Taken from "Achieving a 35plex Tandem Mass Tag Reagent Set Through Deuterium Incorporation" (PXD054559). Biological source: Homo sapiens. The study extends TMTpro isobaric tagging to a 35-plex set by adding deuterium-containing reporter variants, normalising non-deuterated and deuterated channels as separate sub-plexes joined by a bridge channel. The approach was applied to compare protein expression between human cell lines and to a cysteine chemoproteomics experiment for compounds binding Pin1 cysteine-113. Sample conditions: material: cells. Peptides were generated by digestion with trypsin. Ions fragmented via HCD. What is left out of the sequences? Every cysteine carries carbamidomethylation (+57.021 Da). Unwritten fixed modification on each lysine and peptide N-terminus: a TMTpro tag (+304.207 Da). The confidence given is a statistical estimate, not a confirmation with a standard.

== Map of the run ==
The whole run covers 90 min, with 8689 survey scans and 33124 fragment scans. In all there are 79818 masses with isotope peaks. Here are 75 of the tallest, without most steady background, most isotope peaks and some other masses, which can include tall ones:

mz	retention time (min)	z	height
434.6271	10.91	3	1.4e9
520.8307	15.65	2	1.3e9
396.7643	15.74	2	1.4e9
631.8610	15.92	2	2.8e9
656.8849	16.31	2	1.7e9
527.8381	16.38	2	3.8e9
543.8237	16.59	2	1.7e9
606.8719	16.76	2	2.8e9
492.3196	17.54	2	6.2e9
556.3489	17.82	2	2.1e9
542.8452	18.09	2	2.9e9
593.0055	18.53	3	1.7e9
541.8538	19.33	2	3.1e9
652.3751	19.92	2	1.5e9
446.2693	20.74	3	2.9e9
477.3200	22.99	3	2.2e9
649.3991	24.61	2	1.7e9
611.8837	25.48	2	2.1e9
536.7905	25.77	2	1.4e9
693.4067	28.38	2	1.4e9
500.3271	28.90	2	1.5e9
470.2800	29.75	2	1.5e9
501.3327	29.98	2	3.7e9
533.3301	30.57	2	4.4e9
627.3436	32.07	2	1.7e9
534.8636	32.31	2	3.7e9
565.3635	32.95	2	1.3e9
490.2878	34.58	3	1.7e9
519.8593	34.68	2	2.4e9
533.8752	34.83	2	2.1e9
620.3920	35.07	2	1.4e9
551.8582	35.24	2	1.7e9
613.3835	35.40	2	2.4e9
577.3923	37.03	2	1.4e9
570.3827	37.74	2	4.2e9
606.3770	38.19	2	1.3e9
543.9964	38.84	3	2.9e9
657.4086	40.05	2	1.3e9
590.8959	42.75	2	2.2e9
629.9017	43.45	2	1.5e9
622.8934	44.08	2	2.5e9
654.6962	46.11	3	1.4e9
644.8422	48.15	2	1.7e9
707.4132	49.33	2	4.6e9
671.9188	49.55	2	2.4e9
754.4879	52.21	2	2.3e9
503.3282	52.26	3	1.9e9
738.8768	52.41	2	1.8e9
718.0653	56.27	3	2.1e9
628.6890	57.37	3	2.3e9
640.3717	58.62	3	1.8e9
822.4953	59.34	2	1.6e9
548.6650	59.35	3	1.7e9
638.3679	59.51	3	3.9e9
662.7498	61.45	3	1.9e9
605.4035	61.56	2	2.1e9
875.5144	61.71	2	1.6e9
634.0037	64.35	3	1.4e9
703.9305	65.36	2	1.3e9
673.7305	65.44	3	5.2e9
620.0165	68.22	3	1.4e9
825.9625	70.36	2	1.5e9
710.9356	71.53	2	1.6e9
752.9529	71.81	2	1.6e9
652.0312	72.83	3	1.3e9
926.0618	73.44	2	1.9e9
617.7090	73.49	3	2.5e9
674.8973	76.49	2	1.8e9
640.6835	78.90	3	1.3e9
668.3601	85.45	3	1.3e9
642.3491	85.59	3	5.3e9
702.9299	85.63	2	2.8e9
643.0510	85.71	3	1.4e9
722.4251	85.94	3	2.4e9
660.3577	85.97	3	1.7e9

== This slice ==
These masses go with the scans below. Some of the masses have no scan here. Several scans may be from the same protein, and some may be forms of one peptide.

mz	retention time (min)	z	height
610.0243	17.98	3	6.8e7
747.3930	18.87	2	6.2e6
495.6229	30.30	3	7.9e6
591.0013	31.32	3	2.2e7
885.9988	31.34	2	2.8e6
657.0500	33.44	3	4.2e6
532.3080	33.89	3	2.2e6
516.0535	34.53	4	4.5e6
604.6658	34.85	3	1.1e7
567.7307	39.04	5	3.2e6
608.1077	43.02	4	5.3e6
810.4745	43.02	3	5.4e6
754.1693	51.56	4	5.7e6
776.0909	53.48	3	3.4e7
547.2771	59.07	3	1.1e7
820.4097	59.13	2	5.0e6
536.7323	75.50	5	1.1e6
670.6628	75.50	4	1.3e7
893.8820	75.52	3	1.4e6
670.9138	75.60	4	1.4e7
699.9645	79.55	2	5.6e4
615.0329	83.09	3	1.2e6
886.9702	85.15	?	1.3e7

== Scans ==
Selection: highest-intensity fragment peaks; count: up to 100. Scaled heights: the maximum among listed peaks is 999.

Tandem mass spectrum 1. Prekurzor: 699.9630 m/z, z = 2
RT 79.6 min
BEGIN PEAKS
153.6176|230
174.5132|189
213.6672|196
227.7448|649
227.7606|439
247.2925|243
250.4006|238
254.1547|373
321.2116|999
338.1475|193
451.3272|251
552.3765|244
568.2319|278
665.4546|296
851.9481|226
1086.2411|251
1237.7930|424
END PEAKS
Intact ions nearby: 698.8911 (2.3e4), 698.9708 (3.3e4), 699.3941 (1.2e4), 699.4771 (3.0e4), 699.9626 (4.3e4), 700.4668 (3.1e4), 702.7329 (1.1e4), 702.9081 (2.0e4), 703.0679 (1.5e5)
Assignment: unassigned

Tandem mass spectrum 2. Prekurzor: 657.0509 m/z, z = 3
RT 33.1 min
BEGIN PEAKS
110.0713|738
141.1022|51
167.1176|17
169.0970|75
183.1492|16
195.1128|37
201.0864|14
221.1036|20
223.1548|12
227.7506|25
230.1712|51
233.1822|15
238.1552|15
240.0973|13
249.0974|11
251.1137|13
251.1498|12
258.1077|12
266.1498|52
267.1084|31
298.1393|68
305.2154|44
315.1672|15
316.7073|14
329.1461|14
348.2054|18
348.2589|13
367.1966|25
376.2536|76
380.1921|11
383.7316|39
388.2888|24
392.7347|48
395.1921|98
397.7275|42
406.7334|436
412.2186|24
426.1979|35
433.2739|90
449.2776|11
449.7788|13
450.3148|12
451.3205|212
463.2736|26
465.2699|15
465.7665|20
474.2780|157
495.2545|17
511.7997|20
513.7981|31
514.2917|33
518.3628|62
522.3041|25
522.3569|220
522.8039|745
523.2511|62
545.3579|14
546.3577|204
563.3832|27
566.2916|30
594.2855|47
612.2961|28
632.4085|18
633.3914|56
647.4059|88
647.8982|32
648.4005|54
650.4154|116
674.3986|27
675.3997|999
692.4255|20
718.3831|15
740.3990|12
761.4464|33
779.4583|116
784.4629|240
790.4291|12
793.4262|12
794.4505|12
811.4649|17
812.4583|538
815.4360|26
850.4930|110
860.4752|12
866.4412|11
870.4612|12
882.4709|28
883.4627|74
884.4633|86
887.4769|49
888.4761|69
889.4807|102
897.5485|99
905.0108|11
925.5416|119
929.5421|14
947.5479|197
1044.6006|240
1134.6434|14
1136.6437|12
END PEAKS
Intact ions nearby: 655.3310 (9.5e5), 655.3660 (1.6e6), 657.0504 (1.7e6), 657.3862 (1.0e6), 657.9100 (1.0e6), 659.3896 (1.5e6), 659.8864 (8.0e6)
Assignment: AGLEHLPPAEQAK
ID confidence: 0.99
Protein: Serine/Arginine-related protein 53 (RSRC1, Q96IZ7)
Identified fragments: Imm-H at 110.07, int PA-CO at 141.10, int PP-CO at 167.12, int PA at 169.10, int PP at 195.11, int AE at 201.09, int HL-CO at 223.15, int EQ-H2O at 240.10, int EH-H2O at 249.10, int HL at 251.15, int EQ at 258.11, int PPA at 266.15, int EH at 267.11, int PAE at 298.14, cleaved tag at 305.22, int AEQ at 329.15, int HLP at 348.21, a1 at 348.26, b1 at 376.25, int LEH at 380.19, int PPAE at 395.19, b5-H2O++ at 397.73, b5++ at 406.73, int PAEQ at 426.20, b2 at 433.27, y1 at 451.32, b6++ at 463.27, y6-H2O++ at 465.27, y6-NH3++ at 465.77, y6++ at 474.28, b7++ at 511.80, y7-H2O++ at 513.80, y7-NH3++ at 514.29, a3 at 518.36, y2 at 522.36, y7++ at 522.80, int PPAEQ at 523.25, b3 at 546.36, int PPAEQA at 594.29, y3-H2O at 632.41, y3-NH3 at 633.39, a4 at 647.41, y3 at 650.42, b4 at 675.40, y4-H2O at 761.45, y4 at 779.46, a5 at 784.46, b5-H2O at 794.45, b5 at 812.46, y5 at 850.49, a6 at 897.55, b6 at 925.54, y6-H2O at 929.54, y6 at 947.55, y7 at 1044.60

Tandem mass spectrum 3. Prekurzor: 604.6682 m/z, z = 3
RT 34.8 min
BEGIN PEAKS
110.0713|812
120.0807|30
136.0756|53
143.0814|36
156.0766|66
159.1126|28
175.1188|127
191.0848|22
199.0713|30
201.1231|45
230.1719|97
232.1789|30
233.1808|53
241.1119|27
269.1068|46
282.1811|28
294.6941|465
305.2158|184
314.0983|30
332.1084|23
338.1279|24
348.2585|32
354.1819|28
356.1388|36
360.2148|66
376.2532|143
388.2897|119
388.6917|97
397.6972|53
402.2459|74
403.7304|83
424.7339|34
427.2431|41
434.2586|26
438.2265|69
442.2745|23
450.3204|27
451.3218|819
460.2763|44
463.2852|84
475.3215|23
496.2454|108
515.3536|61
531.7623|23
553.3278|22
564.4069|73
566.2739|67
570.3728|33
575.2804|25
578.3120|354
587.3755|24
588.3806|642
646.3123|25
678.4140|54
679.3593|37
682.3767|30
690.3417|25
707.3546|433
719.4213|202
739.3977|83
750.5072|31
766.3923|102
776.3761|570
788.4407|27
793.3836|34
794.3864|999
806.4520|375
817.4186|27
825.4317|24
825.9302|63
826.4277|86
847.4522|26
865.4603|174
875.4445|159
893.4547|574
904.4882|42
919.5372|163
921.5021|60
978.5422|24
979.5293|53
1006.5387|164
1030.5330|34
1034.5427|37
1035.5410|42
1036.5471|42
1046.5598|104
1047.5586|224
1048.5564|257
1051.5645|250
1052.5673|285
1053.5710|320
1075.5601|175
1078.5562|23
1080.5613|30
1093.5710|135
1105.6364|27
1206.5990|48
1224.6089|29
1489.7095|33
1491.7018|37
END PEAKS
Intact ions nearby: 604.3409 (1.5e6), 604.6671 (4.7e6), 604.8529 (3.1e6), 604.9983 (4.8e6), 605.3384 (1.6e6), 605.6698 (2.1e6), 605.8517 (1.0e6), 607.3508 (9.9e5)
Assignment: ASDESVLSMHK
ID confidence: 0.99
Protein: Bifunctional epoxide hydrolase 2 (EPHX2, P34913)
Identified fragments: Imm-H at 110.07, int LS at 201.12, int MH-CO at 241.11, int MH at 269.11, y2++ at 294.69, cleaved tag at 305.22, int SDE-H2O at 314.10, int SDE at 332.11, int SMH-H2O at 338.13, a1 at 348.26, int SMH at 356.14, y3++ at 360.21, b1 at 376.25, y4++ at 403.73, y1 at 451.32, y5++ at 460.28, b2 at 463.29, y7++ at 553.33, y2-H2O at 570.37, b3 at 578.31, y2 at 588.38, a4 at 679.36, b4 at 707.35, y3 at 719.42, a5 at 766.39, b5-H2O at 776.38, y4-H2O at 788.44, b5 at 794.39, y4 at 806.45, a6 at 865.46, b6-H2O at 875.44, b6 at 893.45, y5 at 919.54, a7 at 978.54, b7 at 1006.54, b8-H2O at 1075.56, b8 at 1093.57, y7 at 1105.64, b9-H2O at 1206.60, b9 at 1224.61

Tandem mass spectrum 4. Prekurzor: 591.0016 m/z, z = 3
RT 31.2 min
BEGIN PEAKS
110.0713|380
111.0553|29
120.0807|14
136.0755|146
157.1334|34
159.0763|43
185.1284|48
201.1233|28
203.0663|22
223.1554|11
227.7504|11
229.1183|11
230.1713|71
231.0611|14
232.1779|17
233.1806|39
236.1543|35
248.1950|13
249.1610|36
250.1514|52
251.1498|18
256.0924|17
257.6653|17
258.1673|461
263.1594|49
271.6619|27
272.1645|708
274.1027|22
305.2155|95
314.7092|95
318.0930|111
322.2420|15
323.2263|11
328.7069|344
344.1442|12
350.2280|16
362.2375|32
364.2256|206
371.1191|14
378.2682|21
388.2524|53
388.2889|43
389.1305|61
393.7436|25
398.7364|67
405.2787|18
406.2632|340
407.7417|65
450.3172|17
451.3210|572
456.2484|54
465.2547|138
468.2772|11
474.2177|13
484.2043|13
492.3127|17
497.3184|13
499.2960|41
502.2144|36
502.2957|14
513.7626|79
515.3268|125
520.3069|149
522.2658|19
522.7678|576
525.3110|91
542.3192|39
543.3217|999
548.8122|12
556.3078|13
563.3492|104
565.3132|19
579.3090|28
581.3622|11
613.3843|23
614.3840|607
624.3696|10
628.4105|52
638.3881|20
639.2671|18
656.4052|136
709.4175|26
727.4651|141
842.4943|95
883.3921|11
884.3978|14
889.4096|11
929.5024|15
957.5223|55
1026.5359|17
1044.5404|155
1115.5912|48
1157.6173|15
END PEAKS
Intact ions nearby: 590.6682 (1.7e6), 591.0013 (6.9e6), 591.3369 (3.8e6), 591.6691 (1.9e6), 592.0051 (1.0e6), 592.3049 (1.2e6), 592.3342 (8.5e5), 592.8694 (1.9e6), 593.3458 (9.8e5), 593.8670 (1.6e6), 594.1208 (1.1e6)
Assignment: THLASDDLYK
ID confidence: 0.99
Protein: Ribosome production factor 2 homolog (RPF2, Q9H7B2)
Identified fragments: Imm-H at 110.07, Imm-Y at 136.08, int LA-CO at 157.13, int AS at 159.08, int LA at 185.13, int DL-CO at 201.12, int SD at 203.07, int HL-CO at 223.16, int DL at 229.12, int DD at 231.06, int HL at 251.15, int ASD-H2O at 256.09, b2-H2O++ at 263.16, b2++ at 272.16, int ASD at 274.10, cleaved tag at 305.22, int SDD at 318.09, b3++ at 328.71, int DDL at 344.14, b4++ at 364.23, a1 at 378.27, int ASDD at 389.13, b5-H2O++ at 398.74, b1 at 406.26, b5++ at 407.74, y1 at 451.32, b6-H2O++ at 456.25, b6++ at 465.25, b7-H2O++ at 513.76, a2 at 515.33, b7++ at 522.77, b2-H2O at 525.31, b2 at 543.32, b8++ at 579.31, y2 at 614.38, a3 at 628.41, b3 at 656.41, y3 at 727.47, y4 at 842.49, b6 at 929.50, y5 at 957.52, y7 at 1115.59, b8 at 1157.62

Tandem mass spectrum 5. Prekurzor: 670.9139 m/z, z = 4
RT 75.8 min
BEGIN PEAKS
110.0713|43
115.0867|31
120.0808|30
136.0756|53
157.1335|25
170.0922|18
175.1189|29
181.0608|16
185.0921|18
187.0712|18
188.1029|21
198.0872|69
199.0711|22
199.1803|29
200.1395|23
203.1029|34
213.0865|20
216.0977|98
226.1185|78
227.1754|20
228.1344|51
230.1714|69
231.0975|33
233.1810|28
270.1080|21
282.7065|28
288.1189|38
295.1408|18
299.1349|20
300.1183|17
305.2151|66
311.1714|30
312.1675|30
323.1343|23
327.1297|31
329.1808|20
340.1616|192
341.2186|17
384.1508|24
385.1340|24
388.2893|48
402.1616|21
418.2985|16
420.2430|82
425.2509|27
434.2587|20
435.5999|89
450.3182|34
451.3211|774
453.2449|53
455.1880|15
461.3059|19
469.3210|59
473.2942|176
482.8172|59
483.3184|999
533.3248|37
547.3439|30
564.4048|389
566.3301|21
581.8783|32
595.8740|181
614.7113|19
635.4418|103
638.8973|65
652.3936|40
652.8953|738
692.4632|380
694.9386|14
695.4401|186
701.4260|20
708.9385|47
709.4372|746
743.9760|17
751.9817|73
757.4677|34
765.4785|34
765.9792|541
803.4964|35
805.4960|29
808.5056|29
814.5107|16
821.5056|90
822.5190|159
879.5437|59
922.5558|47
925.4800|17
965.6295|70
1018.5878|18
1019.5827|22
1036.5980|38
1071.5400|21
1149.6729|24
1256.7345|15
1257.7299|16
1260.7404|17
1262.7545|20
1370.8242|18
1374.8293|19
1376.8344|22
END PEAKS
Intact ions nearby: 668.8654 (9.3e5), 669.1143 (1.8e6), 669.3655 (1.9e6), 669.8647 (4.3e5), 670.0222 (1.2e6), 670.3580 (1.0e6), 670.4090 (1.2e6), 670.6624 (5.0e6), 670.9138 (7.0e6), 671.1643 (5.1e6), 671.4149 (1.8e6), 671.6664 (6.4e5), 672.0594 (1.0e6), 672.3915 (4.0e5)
Assignment: DLKPQNLLINTEGAIK via the M+1 peak
ID confidence: 0.99
Protein: Cyclin-dependent kinase 2 (CDK2, P24941)
Identified fragments: int EG at 187.07, int NT-CO at 188.10, int NT-H2O at 198.09, int LL-CO at 199.18, int NL-CO at 200.14, int TE-CO at 203.10, int TE-H2O at 213.09, int NT at 216.10, int PQ at 226.12, int LL at 227.18, int NL at 228.13, int TE at 231.10, int TEG-H2O at 270.11, y2++ at 282.71, int TEG at 288.12, cleaved tag at 305.22, int INT-H2O at 311.17, int INT at 329.18, int PQN at 340.16, int NLL at 341.22, int NTEG at 402.16, b1 at 420.24, y1 at 451.32, int PQNL at 453.24, b3++ at 483.32, b2 at 533.32, y2 at 564.40, int PQNLL at 566.33, b5++ at 595.87, y3 at 635.44, b6++ at 652.90, y4 at 692.46, b7++ at 709.44, b8-NH3++ at 757.47, b8++ at 765.98, y5-H2O at 803.50, y5 at 821.51, b9++ at 822.52, b10++ at 879.54, y6 at 922.56, b3 at 965.63, y7-H2O at 1018.59, y7-H2O iso1 at 1019.58, y7 at 1036.60, y8 at 1149.67, y9 at 1262.75

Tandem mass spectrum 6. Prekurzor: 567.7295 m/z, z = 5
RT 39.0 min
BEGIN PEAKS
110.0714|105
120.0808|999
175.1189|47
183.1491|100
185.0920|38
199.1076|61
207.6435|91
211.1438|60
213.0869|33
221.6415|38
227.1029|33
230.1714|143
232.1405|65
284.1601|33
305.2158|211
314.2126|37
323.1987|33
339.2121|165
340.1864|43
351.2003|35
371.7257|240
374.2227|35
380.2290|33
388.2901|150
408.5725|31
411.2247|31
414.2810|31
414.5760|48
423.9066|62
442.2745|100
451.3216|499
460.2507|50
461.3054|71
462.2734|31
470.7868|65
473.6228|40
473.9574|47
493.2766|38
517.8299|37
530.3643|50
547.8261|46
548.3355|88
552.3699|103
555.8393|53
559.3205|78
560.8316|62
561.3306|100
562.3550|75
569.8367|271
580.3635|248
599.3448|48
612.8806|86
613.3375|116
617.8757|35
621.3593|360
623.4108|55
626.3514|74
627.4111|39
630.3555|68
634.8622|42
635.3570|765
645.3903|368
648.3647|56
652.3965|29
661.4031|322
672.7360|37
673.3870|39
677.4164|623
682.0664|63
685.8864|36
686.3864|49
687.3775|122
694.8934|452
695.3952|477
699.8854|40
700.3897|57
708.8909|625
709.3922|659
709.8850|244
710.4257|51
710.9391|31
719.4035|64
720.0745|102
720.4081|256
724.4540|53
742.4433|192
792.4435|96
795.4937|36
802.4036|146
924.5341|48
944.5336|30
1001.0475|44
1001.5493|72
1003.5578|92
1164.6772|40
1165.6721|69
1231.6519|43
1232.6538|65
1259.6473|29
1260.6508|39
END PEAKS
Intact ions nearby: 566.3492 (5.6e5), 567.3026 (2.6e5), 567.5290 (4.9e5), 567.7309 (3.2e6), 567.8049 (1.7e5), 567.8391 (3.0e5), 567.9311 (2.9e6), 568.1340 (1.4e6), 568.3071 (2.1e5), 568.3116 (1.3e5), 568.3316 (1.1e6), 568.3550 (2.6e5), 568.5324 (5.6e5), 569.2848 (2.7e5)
Assignment: HTQIRPTMFPPKDPEK
ID confidence: 0.99
Protein: RNA cytosine C(5)-methyltransferase NSUN2 (NSUN2, Q08J23)
Identified fragments: Imm-H at 110.07, Imm-F at 120.08, int DP-CO at 185.09, int PT at 199.11, int DP at 213.09, b1++ at 221.64, int PE at 227.10, cleaved tag at 305.22, y3++ at 339.21, b7+++ at 380.23, a1 at 414.28, b8+++ at 423.91, b1 at 442.27, y1 at 451.32, b5-NH3++ at 462.27, b5++ at 470.79, y7+++ at 473.62, y7+++ iso1 at 473.96, int PK at 530.36, int KD at 548.34, b7-H2O++ at 560.83, y2-H2O at 562.36, b7++ at 569.84, y2 at 580.36, y5++ at 612.88, b8-H2O++ at 626.35, b8++ at 635.36, int PKD at 645.39, y6-H2O++ at 652.40, y6++ at 661.40, y3 at 677.42, b9-H2O++ at 699.89, b9-H2O++ iso1 at 700.39, b9++ at 708.89, b9++ iso1 at 709.39, b13+++ at 720.07, b13+++ iso1 at 720.41, int PPKD at 742.44, y4 at 792.44

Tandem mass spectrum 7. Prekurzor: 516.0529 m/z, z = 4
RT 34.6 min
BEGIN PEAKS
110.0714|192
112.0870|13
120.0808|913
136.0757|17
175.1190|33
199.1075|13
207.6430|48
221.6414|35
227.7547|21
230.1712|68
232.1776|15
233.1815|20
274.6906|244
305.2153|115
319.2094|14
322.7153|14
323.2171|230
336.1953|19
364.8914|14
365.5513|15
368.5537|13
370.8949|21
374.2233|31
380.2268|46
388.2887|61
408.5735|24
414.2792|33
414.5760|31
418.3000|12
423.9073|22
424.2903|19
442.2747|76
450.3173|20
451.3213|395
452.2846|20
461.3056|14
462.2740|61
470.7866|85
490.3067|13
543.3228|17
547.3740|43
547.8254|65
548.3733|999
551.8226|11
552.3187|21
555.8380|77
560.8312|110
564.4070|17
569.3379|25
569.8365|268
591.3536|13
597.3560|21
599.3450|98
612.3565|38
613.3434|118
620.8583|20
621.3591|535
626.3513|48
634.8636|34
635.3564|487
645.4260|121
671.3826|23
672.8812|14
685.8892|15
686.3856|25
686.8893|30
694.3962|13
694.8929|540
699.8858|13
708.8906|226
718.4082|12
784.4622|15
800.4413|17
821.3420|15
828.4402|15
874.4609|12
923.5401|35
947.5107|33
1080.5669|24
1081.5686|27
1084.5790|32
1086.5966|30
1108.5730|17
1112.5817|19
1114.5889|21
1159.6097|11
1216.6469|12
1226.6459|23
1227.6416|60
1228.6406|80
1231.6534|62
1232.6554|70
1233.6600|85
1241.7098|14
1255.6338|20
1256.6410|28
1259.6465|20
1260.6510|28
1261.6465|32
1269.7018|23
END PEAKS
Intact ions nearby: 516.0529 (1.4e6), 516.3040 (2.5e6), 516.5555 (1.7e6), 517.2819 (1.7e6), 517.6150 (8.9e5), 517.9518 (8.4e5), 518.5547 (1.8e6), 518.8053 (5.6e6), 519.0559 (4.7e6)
Against scan 6, this peptide measures about 773.43 Da lighter. The peaks in common include scan 6's b1++, b5++, b7++, b7+++, b8++, b8+++, b9++ and y1. Shifted by that mass, divided by the ion's charge: scan 6's y6++ to 274.69 (y2++ here).
Assignment: HTQIRPTMFPPK
ID confidence: 0.99
Protein: RNA cytosine C(5)-methyltransferase NSUN2 (NSUN2, Q08J23)
Identified fragments: Imm-H at 110.07, Imm-R-NH3 at 112.09, Imm-F at 120.08, int PT at 199.11, b1++ at 221.64, y2++ at 274.69, cleaved tag at 305.22, y3++ at 323.22, b3++ at 336.20, b7+++ at 380.23, a1 at 414.28, b8+++ at 423.91, b1 at 442.27, y1 at 451.32, y5++ at 462.27, b5++ at 470.79, b2 at 543.32, y2 at 548.37, y7-H2O++ at 552.32, b7-H2O++ at 560.83, b7++ at 569.84, b8-H2O++ at 626.35, b8++ at 635.36, y3 at 645.43, b3 at 671.38, b9-H2O++ at 699.89, b9++ at 708.89, b4 at 784.46, y5 at 923.54, a8 at 1241.71, b8 at 1269.70

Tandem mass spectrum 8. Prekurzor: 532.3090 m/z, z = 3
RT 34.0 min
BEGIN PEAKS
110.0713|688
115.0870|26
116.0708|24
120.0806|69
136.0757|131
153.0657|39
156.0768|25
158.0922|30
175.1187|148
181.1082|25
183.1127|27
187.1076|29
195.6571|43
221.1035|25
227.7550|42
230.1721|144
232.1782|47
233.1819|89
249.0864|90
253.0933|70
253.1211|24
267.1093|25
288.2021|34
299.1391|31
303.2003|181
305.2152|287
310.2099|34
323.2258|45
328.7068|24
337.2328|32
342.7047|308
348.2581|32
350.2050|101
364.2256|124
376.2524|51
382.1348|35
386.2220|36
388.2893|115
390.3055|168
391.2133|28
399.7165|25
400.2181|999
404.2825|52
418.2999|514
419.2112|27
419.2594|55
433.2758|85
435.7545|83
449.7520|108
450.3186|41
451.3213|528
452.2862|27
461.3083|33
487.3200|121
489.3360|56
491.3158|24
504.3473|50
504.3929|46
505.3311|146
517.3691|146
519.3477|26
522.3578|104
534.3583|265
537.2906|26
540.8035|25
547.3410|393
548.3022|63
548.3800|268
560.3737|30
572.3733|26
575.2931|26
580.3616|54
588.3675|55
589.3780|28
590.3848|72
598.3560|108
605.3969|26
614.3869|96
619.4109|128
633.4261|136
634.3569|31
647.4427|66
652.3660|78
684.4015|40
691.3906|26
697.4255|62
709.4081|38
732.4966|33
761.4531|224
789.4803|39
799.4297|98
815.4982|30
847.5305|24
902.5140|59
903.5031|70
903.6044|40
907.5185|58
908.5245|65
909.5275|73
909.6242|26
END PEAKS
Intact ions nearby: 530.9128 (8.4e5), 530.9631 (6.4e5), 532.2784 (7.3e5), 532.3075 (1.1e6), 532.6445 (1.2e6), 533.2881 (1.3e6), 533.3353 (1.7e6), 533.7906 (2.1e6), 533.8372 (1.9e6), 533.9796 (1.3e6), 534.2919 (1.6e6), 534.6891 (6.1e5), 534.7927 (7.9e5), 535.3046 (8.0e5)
Assignment: IEHDVVM(ox)K
ID confidence: 0.99
Protein: Leydig cell tumor 10 kDa protein homolog (C19orf53, Q9UNZ5)
Identified fragments: Imm-H at 110.07, int HD at 253.09, int EH at 267.11, cleaved tag at 305.22, b3++ at 342.70, int EHD at 382.13, a1 at 390.31, b4-H2O++ at 391.21, b4++ at 400.22, b1 at 418.30, b5++ at 449.75, y1 at 451.32, a2 at 519.35, y2-CH4SO at 534.36, b2 at 547.34, y2 at 598.36, y3-CH4SO at 633.43, b3 at 684.40, y3 at 697.43, y4-CH4SO at 732.50, b4 at 799.43

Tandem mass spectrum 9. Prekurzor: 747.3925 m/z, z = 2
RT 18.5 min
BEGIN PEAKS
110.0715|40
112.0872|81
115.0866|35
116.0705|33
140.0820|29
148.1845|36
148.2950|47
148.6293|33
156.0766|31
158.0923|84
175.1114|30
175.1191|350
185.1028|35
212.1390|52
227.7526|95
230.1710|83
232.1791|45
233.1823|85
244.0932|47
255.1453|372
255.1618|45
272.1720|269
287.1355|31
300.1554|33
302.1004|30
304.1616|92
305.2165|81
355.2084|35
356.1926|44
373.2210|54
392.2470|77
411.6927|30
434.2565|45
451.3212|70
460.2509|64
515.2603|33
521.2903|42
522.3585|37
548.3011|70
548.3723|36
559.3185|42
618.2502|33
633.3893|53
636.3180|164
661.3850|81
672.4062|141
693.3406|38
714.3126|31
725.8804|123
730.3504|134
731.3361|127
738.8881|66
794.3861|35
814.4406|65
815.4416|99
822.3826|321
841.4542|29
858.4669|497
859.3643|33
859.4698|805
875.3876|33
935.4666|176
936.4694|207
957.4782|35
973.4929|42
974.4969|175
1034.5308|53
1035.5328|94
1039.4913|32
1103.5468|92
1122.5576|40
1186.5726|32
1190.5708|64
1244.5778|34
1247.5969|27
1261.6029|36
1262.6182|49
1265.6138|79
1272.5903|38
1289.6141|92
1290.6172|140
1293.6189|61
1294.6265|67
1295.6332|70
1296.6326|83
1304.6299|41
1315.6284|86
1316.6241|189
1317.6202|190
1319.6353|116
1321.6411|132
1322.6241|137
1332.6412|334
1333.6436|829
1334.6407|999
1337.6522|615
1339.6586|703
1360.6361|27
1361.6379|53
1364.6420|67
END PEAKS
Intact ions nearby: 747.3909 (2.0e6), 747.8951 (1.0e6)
Assignment: SEDGEIVSTPR
ID confidence: 0.99
Protein: Nuclear pore complex protein Nup160 (NUP160, Q12769)
Identified fragments: Imm-R-NH3 at 112.09, y1-NH3 at 158.09, y1 at 175.12, y2-NH3 at 255.15, y2 at 272.17, int GEI at 300.16, int EDG at 302.10, cleaved tag at 305.22, y3-H2O at 355.21, y3-NH3 at 356.19, y3 at 373.22, b1 at 392.25, y4 at 460.25, b2 at 521.29, y5 at 559.32, b3 at 636.32, y6 at 672.41, b4 at 693.34, p-NH3++ at 738.89, a5 at 794.39, b5 at 822.38, y8-NH3 at 841.45, y8 at 858.47, b6 at 935.47, b6 iso1 at 936.47, y9 at 973.49, b7 at 1034.53, b8-H2O at 1103.55

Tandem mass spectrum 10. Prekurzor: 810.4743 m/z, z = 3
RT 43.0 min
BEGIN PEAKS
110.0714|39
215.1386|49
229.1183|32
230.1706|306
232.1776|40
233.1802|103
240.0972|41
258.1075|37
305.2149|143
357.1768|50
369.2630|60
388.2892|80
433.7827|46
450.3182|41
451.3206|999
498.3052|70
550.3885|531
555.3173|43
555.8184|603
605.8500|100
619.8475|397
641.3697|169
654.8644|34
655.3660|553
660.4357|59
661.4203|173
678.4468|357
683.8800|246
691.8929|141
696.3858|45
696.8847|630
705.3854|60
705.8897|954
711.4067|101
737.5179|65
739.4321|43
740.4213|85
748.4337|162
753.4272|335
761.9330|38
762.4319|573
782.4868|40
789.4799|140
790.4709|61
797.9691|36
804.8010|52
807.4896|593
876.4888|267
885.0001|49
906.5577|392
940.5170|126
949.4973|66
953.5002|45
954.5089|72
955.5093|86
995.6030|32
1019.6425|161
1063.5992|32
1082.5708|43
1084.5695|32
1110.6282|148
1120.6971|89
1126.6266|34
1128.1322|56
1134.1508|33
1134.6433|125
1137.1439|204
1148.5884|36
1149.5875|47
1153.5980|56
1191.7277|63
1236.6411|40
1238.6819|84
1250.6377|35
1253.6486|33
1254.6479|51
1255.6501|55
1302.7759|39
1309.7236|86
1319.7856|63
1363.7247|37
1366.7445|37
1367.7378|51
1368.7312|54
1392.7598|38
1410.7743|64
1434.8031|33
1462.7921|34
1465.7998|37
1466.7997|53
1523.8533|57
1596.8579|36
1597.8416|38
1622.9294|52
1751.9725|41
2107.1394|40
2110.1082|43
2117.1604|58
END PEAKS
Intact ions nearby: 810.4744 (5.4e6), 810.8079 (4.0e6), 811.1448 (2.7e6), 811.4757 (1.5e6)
Assignment: KEEDQATLVEQVK
ID confidence: 0.99
Protein: Serine/Arginine-related protein 53 (RSRC1, Q96IZ7)
Identified fragments: int TL at 215.14, int VE at 229.12, int EQ-H2O at 240.10, int EQ at 258.11, cleaved tag at 305.21, int VEQ at 357.18, b1++ at 369.26, b2++ at 433.78, y1 at 451.32, b3++ at 498.31, y2 at 550.39, b4++ at 555.82, b5++ at 619.85, b6++ at 655.37, y3-H2O at 660.44, y3-NH3 at 661.42, y3 at 678.45, b7-H2O++ at 696.88, b7++ at 705.89, b1 at 737.52, b8-H2O++ at 753.43, b8++ at 762.43, y4-H2O at 789.48, y4-NH3 at 790.47, p-NH3+++ at 804.80, y4 at 807.49, b10++ at 876.49, y5 at 906.56, b11++ at 940.52, b3 at 995.60, y6 at 1019.64, b4 at 1110.63, y7 at 1120.70, y8 at 1191.73, b5 at 1238.68, b6 at 1309.72, y9 at 1319.79, b7-H2O at 1392.76, b7 at 1410.77, y10 at 1434.80, b8 at 1523.85, b9 at 1622.93, b10 at 1751.97

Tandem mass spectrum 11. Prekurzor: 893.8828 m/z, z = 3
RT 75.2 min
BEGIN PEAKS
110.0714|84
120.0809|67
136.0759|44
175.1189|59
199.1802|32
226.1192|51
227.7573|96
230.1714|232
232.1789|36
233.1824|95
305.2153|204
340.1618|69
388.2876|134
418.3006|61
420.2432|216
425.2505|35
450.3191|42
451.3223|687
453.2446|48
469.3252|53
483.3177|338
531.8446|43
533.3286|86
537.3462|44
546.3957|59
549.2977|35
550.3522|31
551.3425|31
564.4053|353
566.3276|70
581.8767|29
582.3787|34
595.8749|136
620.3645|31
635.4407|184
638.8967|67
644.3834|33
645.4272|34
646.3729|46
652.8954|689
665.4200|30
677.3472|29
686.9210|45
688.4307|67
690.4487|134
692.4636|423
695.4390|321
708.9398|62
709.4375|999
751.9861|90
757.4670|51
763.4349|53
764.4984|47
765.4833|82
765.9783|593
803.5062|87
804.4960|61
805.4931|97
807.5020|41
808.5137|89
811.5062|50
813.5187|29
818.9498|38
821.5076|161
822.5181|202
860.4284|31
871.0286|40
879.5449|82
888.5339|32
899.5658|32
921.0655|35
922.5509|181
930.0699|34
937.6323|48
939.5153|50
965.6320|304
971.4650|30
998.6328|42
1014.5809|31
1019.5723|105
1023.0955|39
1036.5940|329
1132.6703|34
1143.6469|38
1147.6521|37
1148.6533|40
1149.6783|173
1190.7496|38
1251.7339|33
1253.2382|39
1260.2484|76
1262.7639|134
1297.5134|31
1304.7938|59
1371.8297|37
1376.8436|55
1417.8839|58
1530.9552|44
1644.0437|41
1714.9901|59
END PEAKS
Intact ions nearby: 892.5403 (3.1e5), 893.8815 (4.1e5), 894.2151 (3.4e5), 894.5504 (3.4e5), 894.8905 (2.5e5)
Assignment: DLKPQNLLINTEGAIK
ID confidence: 0.99
Protein: Cyclin-dependent kinase 2 (CDK2, P24941)
Identified fragments: int PQ at 226.12, cleaved tag at 305.22, int PQN at 340.16, b1 at 420.24, y1 at 451.32, int PQNL at 453.24, b3++ at 483.32, b4++ at 531.84, b2 at 533.33, y2-H2O at 546.40, y2 at 564.41, int PQNLL at 566.33, b5++ at 595.87, y3 at 635.44, b6-NH3++ at 644.38, b6++ at 652.90, y10++ at 688.43, y4 at 692.46, b7++ at 709.44, b8-NH3++ at 757.47, b8++ at 765.98, y5-H2O at 803.51, b9-H2O++ at 813.52, y5 at 821.51, b9++ at 822.52, b10-NH3++ at 871.03, b10++ at 879.54, b11-H2O++ at 921.07, y6 at 922.55, b11++ at 930.07, a3 at 937.63, b3 at 965.63, b13-NH3++ at 1014.58, y7-NH3 at 1019.57, b13++ at 1023.10, y7 at 1036.59, y8-NH3 at 1132.67, y8 at 1149.68, b5 at 1190.75, y9 at 1262.76, b6 at 1304.79, b7 at 1417.88, b8 at 1530.96, b9 at 1644.04, y13 at 1714.99

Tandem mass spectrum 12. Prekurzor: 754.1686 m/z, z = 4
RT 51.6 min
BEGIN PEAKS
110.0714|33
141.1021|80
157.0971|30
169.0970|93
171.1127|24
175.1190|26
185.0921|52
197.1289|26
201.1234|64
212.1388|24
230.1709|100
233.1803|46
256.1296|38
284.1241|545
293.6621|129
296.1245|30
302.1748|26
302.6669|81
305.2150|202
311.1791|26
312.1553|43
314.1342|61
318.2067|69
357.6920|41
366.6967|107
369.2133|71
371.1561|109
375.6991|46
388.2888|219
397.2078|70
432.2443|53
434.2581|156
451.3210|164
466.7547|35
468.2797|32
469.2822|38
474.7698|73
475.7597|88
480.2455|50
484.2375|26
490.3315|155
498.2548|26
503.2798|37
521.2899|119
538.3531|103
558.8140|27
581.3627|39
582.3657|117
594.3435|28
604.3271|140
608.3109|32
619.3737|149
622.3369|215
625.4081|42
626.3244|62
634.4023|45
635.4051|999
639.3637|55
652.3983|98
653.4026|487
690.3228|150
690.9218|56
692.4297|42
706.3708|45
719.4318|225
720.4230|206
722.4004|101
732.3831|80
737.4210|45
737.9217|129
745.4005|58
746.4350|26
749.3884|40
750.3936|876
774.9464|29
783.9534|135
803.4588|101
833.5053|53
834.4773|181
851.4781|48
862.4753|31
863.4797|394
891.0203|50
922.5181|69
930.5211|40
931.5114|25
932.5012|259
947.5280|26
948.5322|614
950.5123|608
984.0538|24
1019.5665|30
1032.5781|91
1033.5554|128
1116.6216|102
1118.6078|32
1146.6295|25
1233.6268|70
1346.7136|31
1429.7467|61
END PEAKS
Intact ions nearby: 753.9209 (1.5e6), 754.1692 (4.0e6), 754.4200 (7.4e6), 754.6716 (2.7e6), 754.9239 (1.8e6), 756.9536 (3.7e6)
Assignment: ESTQLSPADLTEGKPTDPSK
ID confidence: 0.99
Protein: RNA cytosine C(5)-methyltransferase NSUN2 (NSUN2, Q08J23)
Identified fragments: int PA-CO at 141.10, int SP-CO at 157.10, int PA at 169.10, int SP at 185.09, int LS at 201.12, int SPA at 256.13, int PAD at 284.12, int PTD-H2O at 296.12, cleaved tag at 305.22, int PTD at 314.13, y3++ at 318.21, int LSPA at 369.21, int SPAD at 371.16, int PADL at 397.21, b1 at 434.26, y1 at 451.32, y6++ at 474.77, int GK at 490.33, int PADLT at 498.25, b2-H2O at 503.28, b2 at 521.29, y2 at 538.35, y11+++ at 594.34, b3-H2O at 604.33, int EGK at 619.37, b3 at 622.34, y3 at 635.41, y7++ at 690.92, y8++ at 719.43, int TEGK at 720.42, a4 at 722.40, b4-H2O at 732.38, int KPTD at 746.44, b4 at 750.39, y9-H2O++ at 774.95, y9++ at 783.95, y10++ at 834.48, y5 at 851.48, b5 at 863.48, y11++ at 891.02, a6 at 922.52, y6-H2O at 930.52, y6-NH3 at 931.51, b6-H2O at 932.50, y6 at 948.53, b6 at 950.51, y13++ at 984.05, y14++ at 1032.58, b8 at 1118.61, b9 at 1233.63, b10 at 1346.71, b11-H2O at 1429.75

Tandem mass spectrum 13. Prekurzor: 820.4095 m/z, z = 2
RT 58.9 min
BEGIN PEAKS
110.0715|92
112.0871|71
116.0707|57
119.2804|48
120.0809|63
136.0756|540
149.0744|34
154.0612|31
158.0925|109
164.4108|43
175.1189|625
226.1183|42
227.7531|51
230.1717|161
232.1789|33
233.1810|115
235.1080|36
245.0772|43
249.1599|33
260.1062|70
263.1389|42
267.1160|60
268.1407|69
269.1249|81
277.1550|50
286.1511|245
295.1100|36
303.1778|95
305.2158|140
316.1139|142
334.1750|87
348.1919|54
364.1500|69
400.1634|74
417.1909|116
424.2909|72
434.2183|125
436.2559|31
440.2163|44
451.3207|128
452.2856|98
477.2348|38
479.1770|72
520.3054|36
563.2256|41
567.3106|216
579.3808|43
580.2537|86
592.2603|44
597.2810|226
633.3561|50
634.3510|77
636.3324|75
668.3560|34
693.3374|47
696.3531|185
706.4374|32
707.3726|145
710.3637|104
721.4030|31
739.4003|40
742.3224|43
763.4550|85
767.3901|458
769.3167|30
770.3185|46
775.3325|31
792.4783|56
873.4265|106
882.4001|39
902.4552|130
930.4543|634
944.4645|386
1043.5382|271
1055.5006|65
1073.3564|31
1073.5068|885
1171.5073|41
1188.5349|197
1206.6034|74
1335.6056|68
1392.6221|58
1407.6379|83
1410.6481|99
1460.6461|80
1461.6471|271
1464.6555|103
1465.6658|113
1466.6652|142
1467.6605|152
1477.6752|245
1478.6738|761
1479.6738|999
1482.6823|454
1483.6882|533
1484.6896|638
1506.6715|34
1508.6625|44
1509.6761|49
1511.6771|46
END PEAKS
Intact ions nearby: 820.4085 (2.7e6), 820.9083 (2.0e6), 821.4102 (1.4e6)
Assignment: FDEAYIYMQR
ID confidence: 0.99
Protein: Tetratricopeptide repeat protein 19, mitochondrial (TTC19, Q6DKK2)
Identified fragments: Imm-R-NH3 at 112.09, Imm-F at 120.08, Imm-Y at 136.08, y1-NH3 at 158.09, y1 at 175.12, int AY at 235.11, int DE at 245.08, int YI-CO at 249.16, int MQ at 260.11, int YM-CO at 267.12, int YI at 277.16, y2-NH3 at 286.15, int YM at 295.11, y2 at 303.18, cleaved tag at 305.22, int DEA at 316.11, int AYI at 348.19, int EAY at 364.15, y3-NH3 at 417.19, a1 at 424.29, y3 at 434.22, int YIY at 440.22, b1 at 452.29, int EAYI at 477.23, int DEAY at 479.18, b2 at 567.31, y4-NH3 at 580.25, y4 at 597.28, a3 at 668.36, y5-NH3 at 693.34, b3 at 696.35, y5 at 710.36, a4 at 739.40, b4 at 767.39, y6 at 873.43, a5 at 902.46, b5 at 930.45, y7 at 944.46, b6 at 1043.54, y8-H2O at 1055.50, y8 at 1073.51, y9-NH3 at 1171.51, y9 at 1188.53, b7 at 1206.60

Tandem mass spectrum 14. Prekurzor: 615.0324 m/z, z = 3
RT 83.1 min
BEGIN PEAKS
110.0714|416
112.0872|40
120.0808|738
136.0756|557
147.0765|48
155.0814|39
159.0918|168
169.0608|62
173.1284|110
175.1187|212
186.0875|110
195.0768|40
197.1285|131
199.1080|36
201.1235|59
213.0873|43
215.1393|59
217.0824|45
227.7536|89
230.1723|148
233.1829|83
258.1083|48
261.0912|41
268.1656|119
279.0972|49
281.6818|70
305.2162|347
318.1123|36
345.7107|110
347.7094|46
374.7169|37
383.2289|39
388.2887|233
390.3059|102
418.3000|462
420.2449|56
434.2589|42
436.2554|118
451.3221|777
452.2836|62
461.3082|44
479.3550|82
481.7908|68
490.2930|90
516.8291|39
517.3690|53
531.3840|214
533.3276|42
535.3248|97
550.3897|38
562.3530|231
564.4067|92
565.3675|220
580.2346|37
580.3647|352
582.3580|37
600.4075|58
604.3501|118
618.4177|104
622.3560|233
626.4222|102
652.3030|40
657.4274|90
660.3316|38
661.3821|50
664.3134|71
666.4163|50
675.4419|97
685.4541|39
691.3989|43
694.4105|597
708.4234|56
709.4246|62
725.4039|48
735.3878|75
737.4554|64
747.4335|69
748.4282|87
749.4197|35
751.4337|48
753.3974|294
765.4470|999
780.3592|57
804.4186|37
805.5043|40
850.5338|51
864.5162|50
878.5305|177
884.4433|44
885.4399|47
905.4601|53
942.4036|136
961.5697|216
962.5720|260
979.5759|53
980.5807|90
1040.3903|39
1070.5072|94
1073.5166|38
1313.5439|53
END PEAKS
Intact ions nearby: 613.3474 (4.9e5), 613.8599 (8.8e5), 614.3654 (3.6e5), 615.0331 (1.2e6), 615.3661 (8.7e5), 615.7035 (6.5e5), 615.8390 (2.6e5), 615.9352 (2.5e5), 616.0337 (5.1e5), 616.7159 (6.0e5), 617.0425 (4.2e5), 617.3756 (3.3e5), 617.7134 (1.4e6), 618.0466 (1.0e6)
Assignment: LFEALTVGQEK
ID confidence: 0.99
Protein: DENN domain-containing protein 3 (DENND3, A2RUS2)
Identified fragments: Imm-F at 120.08, int TV-CO at 173.13, int GQ at 186.09, int LT-H2O at 197.13, int TV at 201.12, int LT at 215.14, int QE at 258.11, y2-H2O++ at 281.68, cleaved tag at 305.22, y3-H2O++ at 345.71, y4-NH3++ at 374.72, y4++ at 383.23, a1 at 390.31, b1 at 418.30, y1 at 451.32, y2-H2O at 562.35, b2 at 565.37, y2 at 580.36, a3 at 666.42, y3-NH3 at 691.40, b3 at 694.41, y3 at 708.42, a4 at 737.46, b4-H2O at 747.43, y4-NH3 at 748.43, b4 at 765.45, a5 at 850.53, y5 at 864.52, b5 at 878.53, b6-H2O at 961.57, b6-H2O iso1 at 962.57, b6 at 979.58

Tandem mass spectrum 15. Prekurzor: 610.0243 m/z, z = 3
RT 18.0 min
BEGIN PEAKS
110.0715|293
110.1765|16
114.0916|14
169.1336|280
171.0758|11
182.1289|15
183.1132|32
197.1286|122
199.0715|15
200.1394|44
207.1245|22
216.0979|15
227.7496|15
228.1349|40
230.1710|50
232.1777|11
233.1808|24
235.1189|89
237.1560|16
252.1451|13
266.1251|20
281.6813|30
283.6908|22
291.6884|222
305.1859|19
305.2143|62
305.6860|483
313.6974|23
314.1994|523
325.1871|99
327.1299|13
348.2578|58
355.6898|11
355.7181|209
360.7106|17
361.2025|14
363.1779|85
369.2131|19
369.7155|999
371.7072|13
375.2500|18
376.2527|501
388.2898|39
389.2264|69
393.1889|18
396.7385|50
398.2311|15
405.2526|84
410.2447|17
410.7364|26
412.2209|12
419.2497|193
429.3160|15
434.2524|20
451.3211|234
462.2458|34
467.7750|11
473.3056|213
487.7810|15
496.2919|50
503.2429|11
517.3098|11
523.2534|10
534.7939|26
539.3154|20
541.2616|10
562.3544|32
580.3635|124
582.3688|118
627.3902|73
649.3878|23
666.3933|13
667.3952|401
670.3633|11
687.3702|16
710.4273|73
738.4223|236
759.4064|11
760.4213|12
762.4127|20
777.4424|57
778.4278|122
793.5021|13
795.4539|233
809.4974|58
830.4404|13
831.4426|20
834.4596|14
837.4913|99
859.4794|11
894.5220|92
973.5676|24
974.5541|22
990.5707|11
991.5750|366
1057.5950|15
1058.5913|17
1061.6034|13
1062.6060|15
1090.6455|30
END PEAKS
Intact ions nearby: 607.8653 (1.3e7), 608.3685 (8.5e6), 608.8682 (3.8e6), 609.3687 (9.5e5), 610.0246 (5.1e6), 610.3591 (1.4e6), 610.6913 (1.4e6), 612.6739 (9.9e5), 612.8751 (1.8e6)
Assignment: APHQVPVQSEK
ID confidence: 0.99
Protein: Pre-mRNA cleavage complex 2 protein Pcf11 (PCF11, O94913)
Identified fragments: Imm-H at 110.07, int VP-CO at 169.13, int VP at 197.13, int QV-CO at 200.14, int PH-CO at 207.12, int QS at 216.10, int QV at 228.13, int PH at 235.12, int HQ at 266.13, y2-H2O++ at 281.68, cleaved tag at 305.21, b3++ at 305.69, int QVP at 325.19, a1 at 348.26, b4-H2O++ at 360.71, b4-NH3++ at 361.20, int PHQ at 363.18, b4++ at 369.72, b1 at 376.25, y4-H2O++ at 389.23, y4++ at 398.23, b5-H2O++ at 410.24, b5-NH3++ at 410.74, int PVQS at 412.22, b5++ at 419.25, y1 at 451.32, int PHQV at 462.25, b6++ at 467.78, b2 at 473.31, y6-NH3++ at 487.78, y6++ at 496.29, b7++ at 517.31, int PVQSE at 541.26, y2-H2O at 562.35, y2 at 580.36, a3 at 582.37, y3-H2O at 649.39, y3 at 667.40, a4 at 710.43, b4 at 738.42, y4-H2O at 777.44, y4-NH3 at 778.43, y4 at 795.45, a5 at 809.50, b5 at 837.49, y5 at 894.52, y6-H2O at 973.57, y6-NH3 at 974.55, y6 at 991.58, y7 at 1090.65

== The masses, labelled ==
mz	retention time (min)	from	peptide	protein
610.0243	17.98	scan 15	APHQVPVQSEK	PCF11
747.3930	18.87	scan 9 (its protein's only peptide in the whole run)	SEDGEIVSTPR	NUP160 (rests on one peptide)
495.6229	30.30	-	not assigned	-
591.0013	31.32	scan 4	THLASDDLYK	RPF2
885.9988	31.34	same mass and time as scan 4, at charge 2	THLASDDLYK	RPF2
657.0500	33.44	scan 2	AGLEHLPPAEQAK	RSRC1
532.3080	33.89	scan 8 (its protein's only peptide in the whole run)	IEHDVVM(ox)K	C19orf53 (rests on one peptide)
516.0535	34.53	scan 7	HTQIRPTMFPPK	NSUN2
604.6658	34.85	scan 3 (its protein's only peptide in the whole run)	ASDESVLSMHK	EPHX2 (rests on one peptide)
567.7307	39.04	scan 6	HTQIRPTMFPPKDPEK	NSUN2
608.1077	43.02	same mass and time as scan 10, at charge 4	KEEDQATLVEQVK	RSRC1
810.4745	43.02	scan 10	KEEDQATLVEQVK	RSRC1
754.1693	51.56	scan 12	ESTQLSPADLTEGKPTDPSK	NSUN2
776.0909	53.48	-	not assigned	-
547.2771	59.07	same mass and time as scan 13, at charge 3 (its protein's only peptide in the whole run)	FDEAYIYMQR	TTC19 (rests on one peptide)
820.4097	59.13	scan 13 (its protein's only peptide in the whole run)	FDEAYIYMQR	TTC19 (rests on one peptide)
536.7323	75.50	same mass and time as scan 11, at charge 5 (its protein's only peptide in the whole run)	DLKPQNLLINTEGAIK	CDK2 (rests on one peptide)
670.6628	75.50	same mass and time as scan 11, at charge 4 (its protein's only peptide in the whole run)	DLKPQNLLINTEGAIK	CDK2 (rests on one peptide)
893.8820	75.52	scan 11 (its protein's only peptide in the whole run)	DLKPQNLLINTEGAIK	CDK2 (rests on one peptide)
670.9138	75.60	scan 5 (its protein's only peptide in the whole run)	DLKPQNLLINTEGAIK via the M+1 peak	CDK2 (rests on one peptide)
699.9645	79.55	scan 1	not assigned	-
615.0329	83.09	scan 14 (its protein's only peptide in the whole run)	LFEALTVGQEK	DENND3 (rests on one peptide)
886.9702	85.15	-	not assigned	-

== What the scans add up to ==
- Scans 2 and 10: 2 peptides of Serine/Arginine-related protein 53 (RSRC1, Q96IZ7). These scans cover residues 172-184 and 215-227 of its 334 residues.
- Scans 6, 7 and 12: 3 peptides of RNA cytosine C(5)-methyltransferase NSUN2 (NSUN2, Q08J23). These scans cover residues 385-400 and 451-470 of its 767 residues.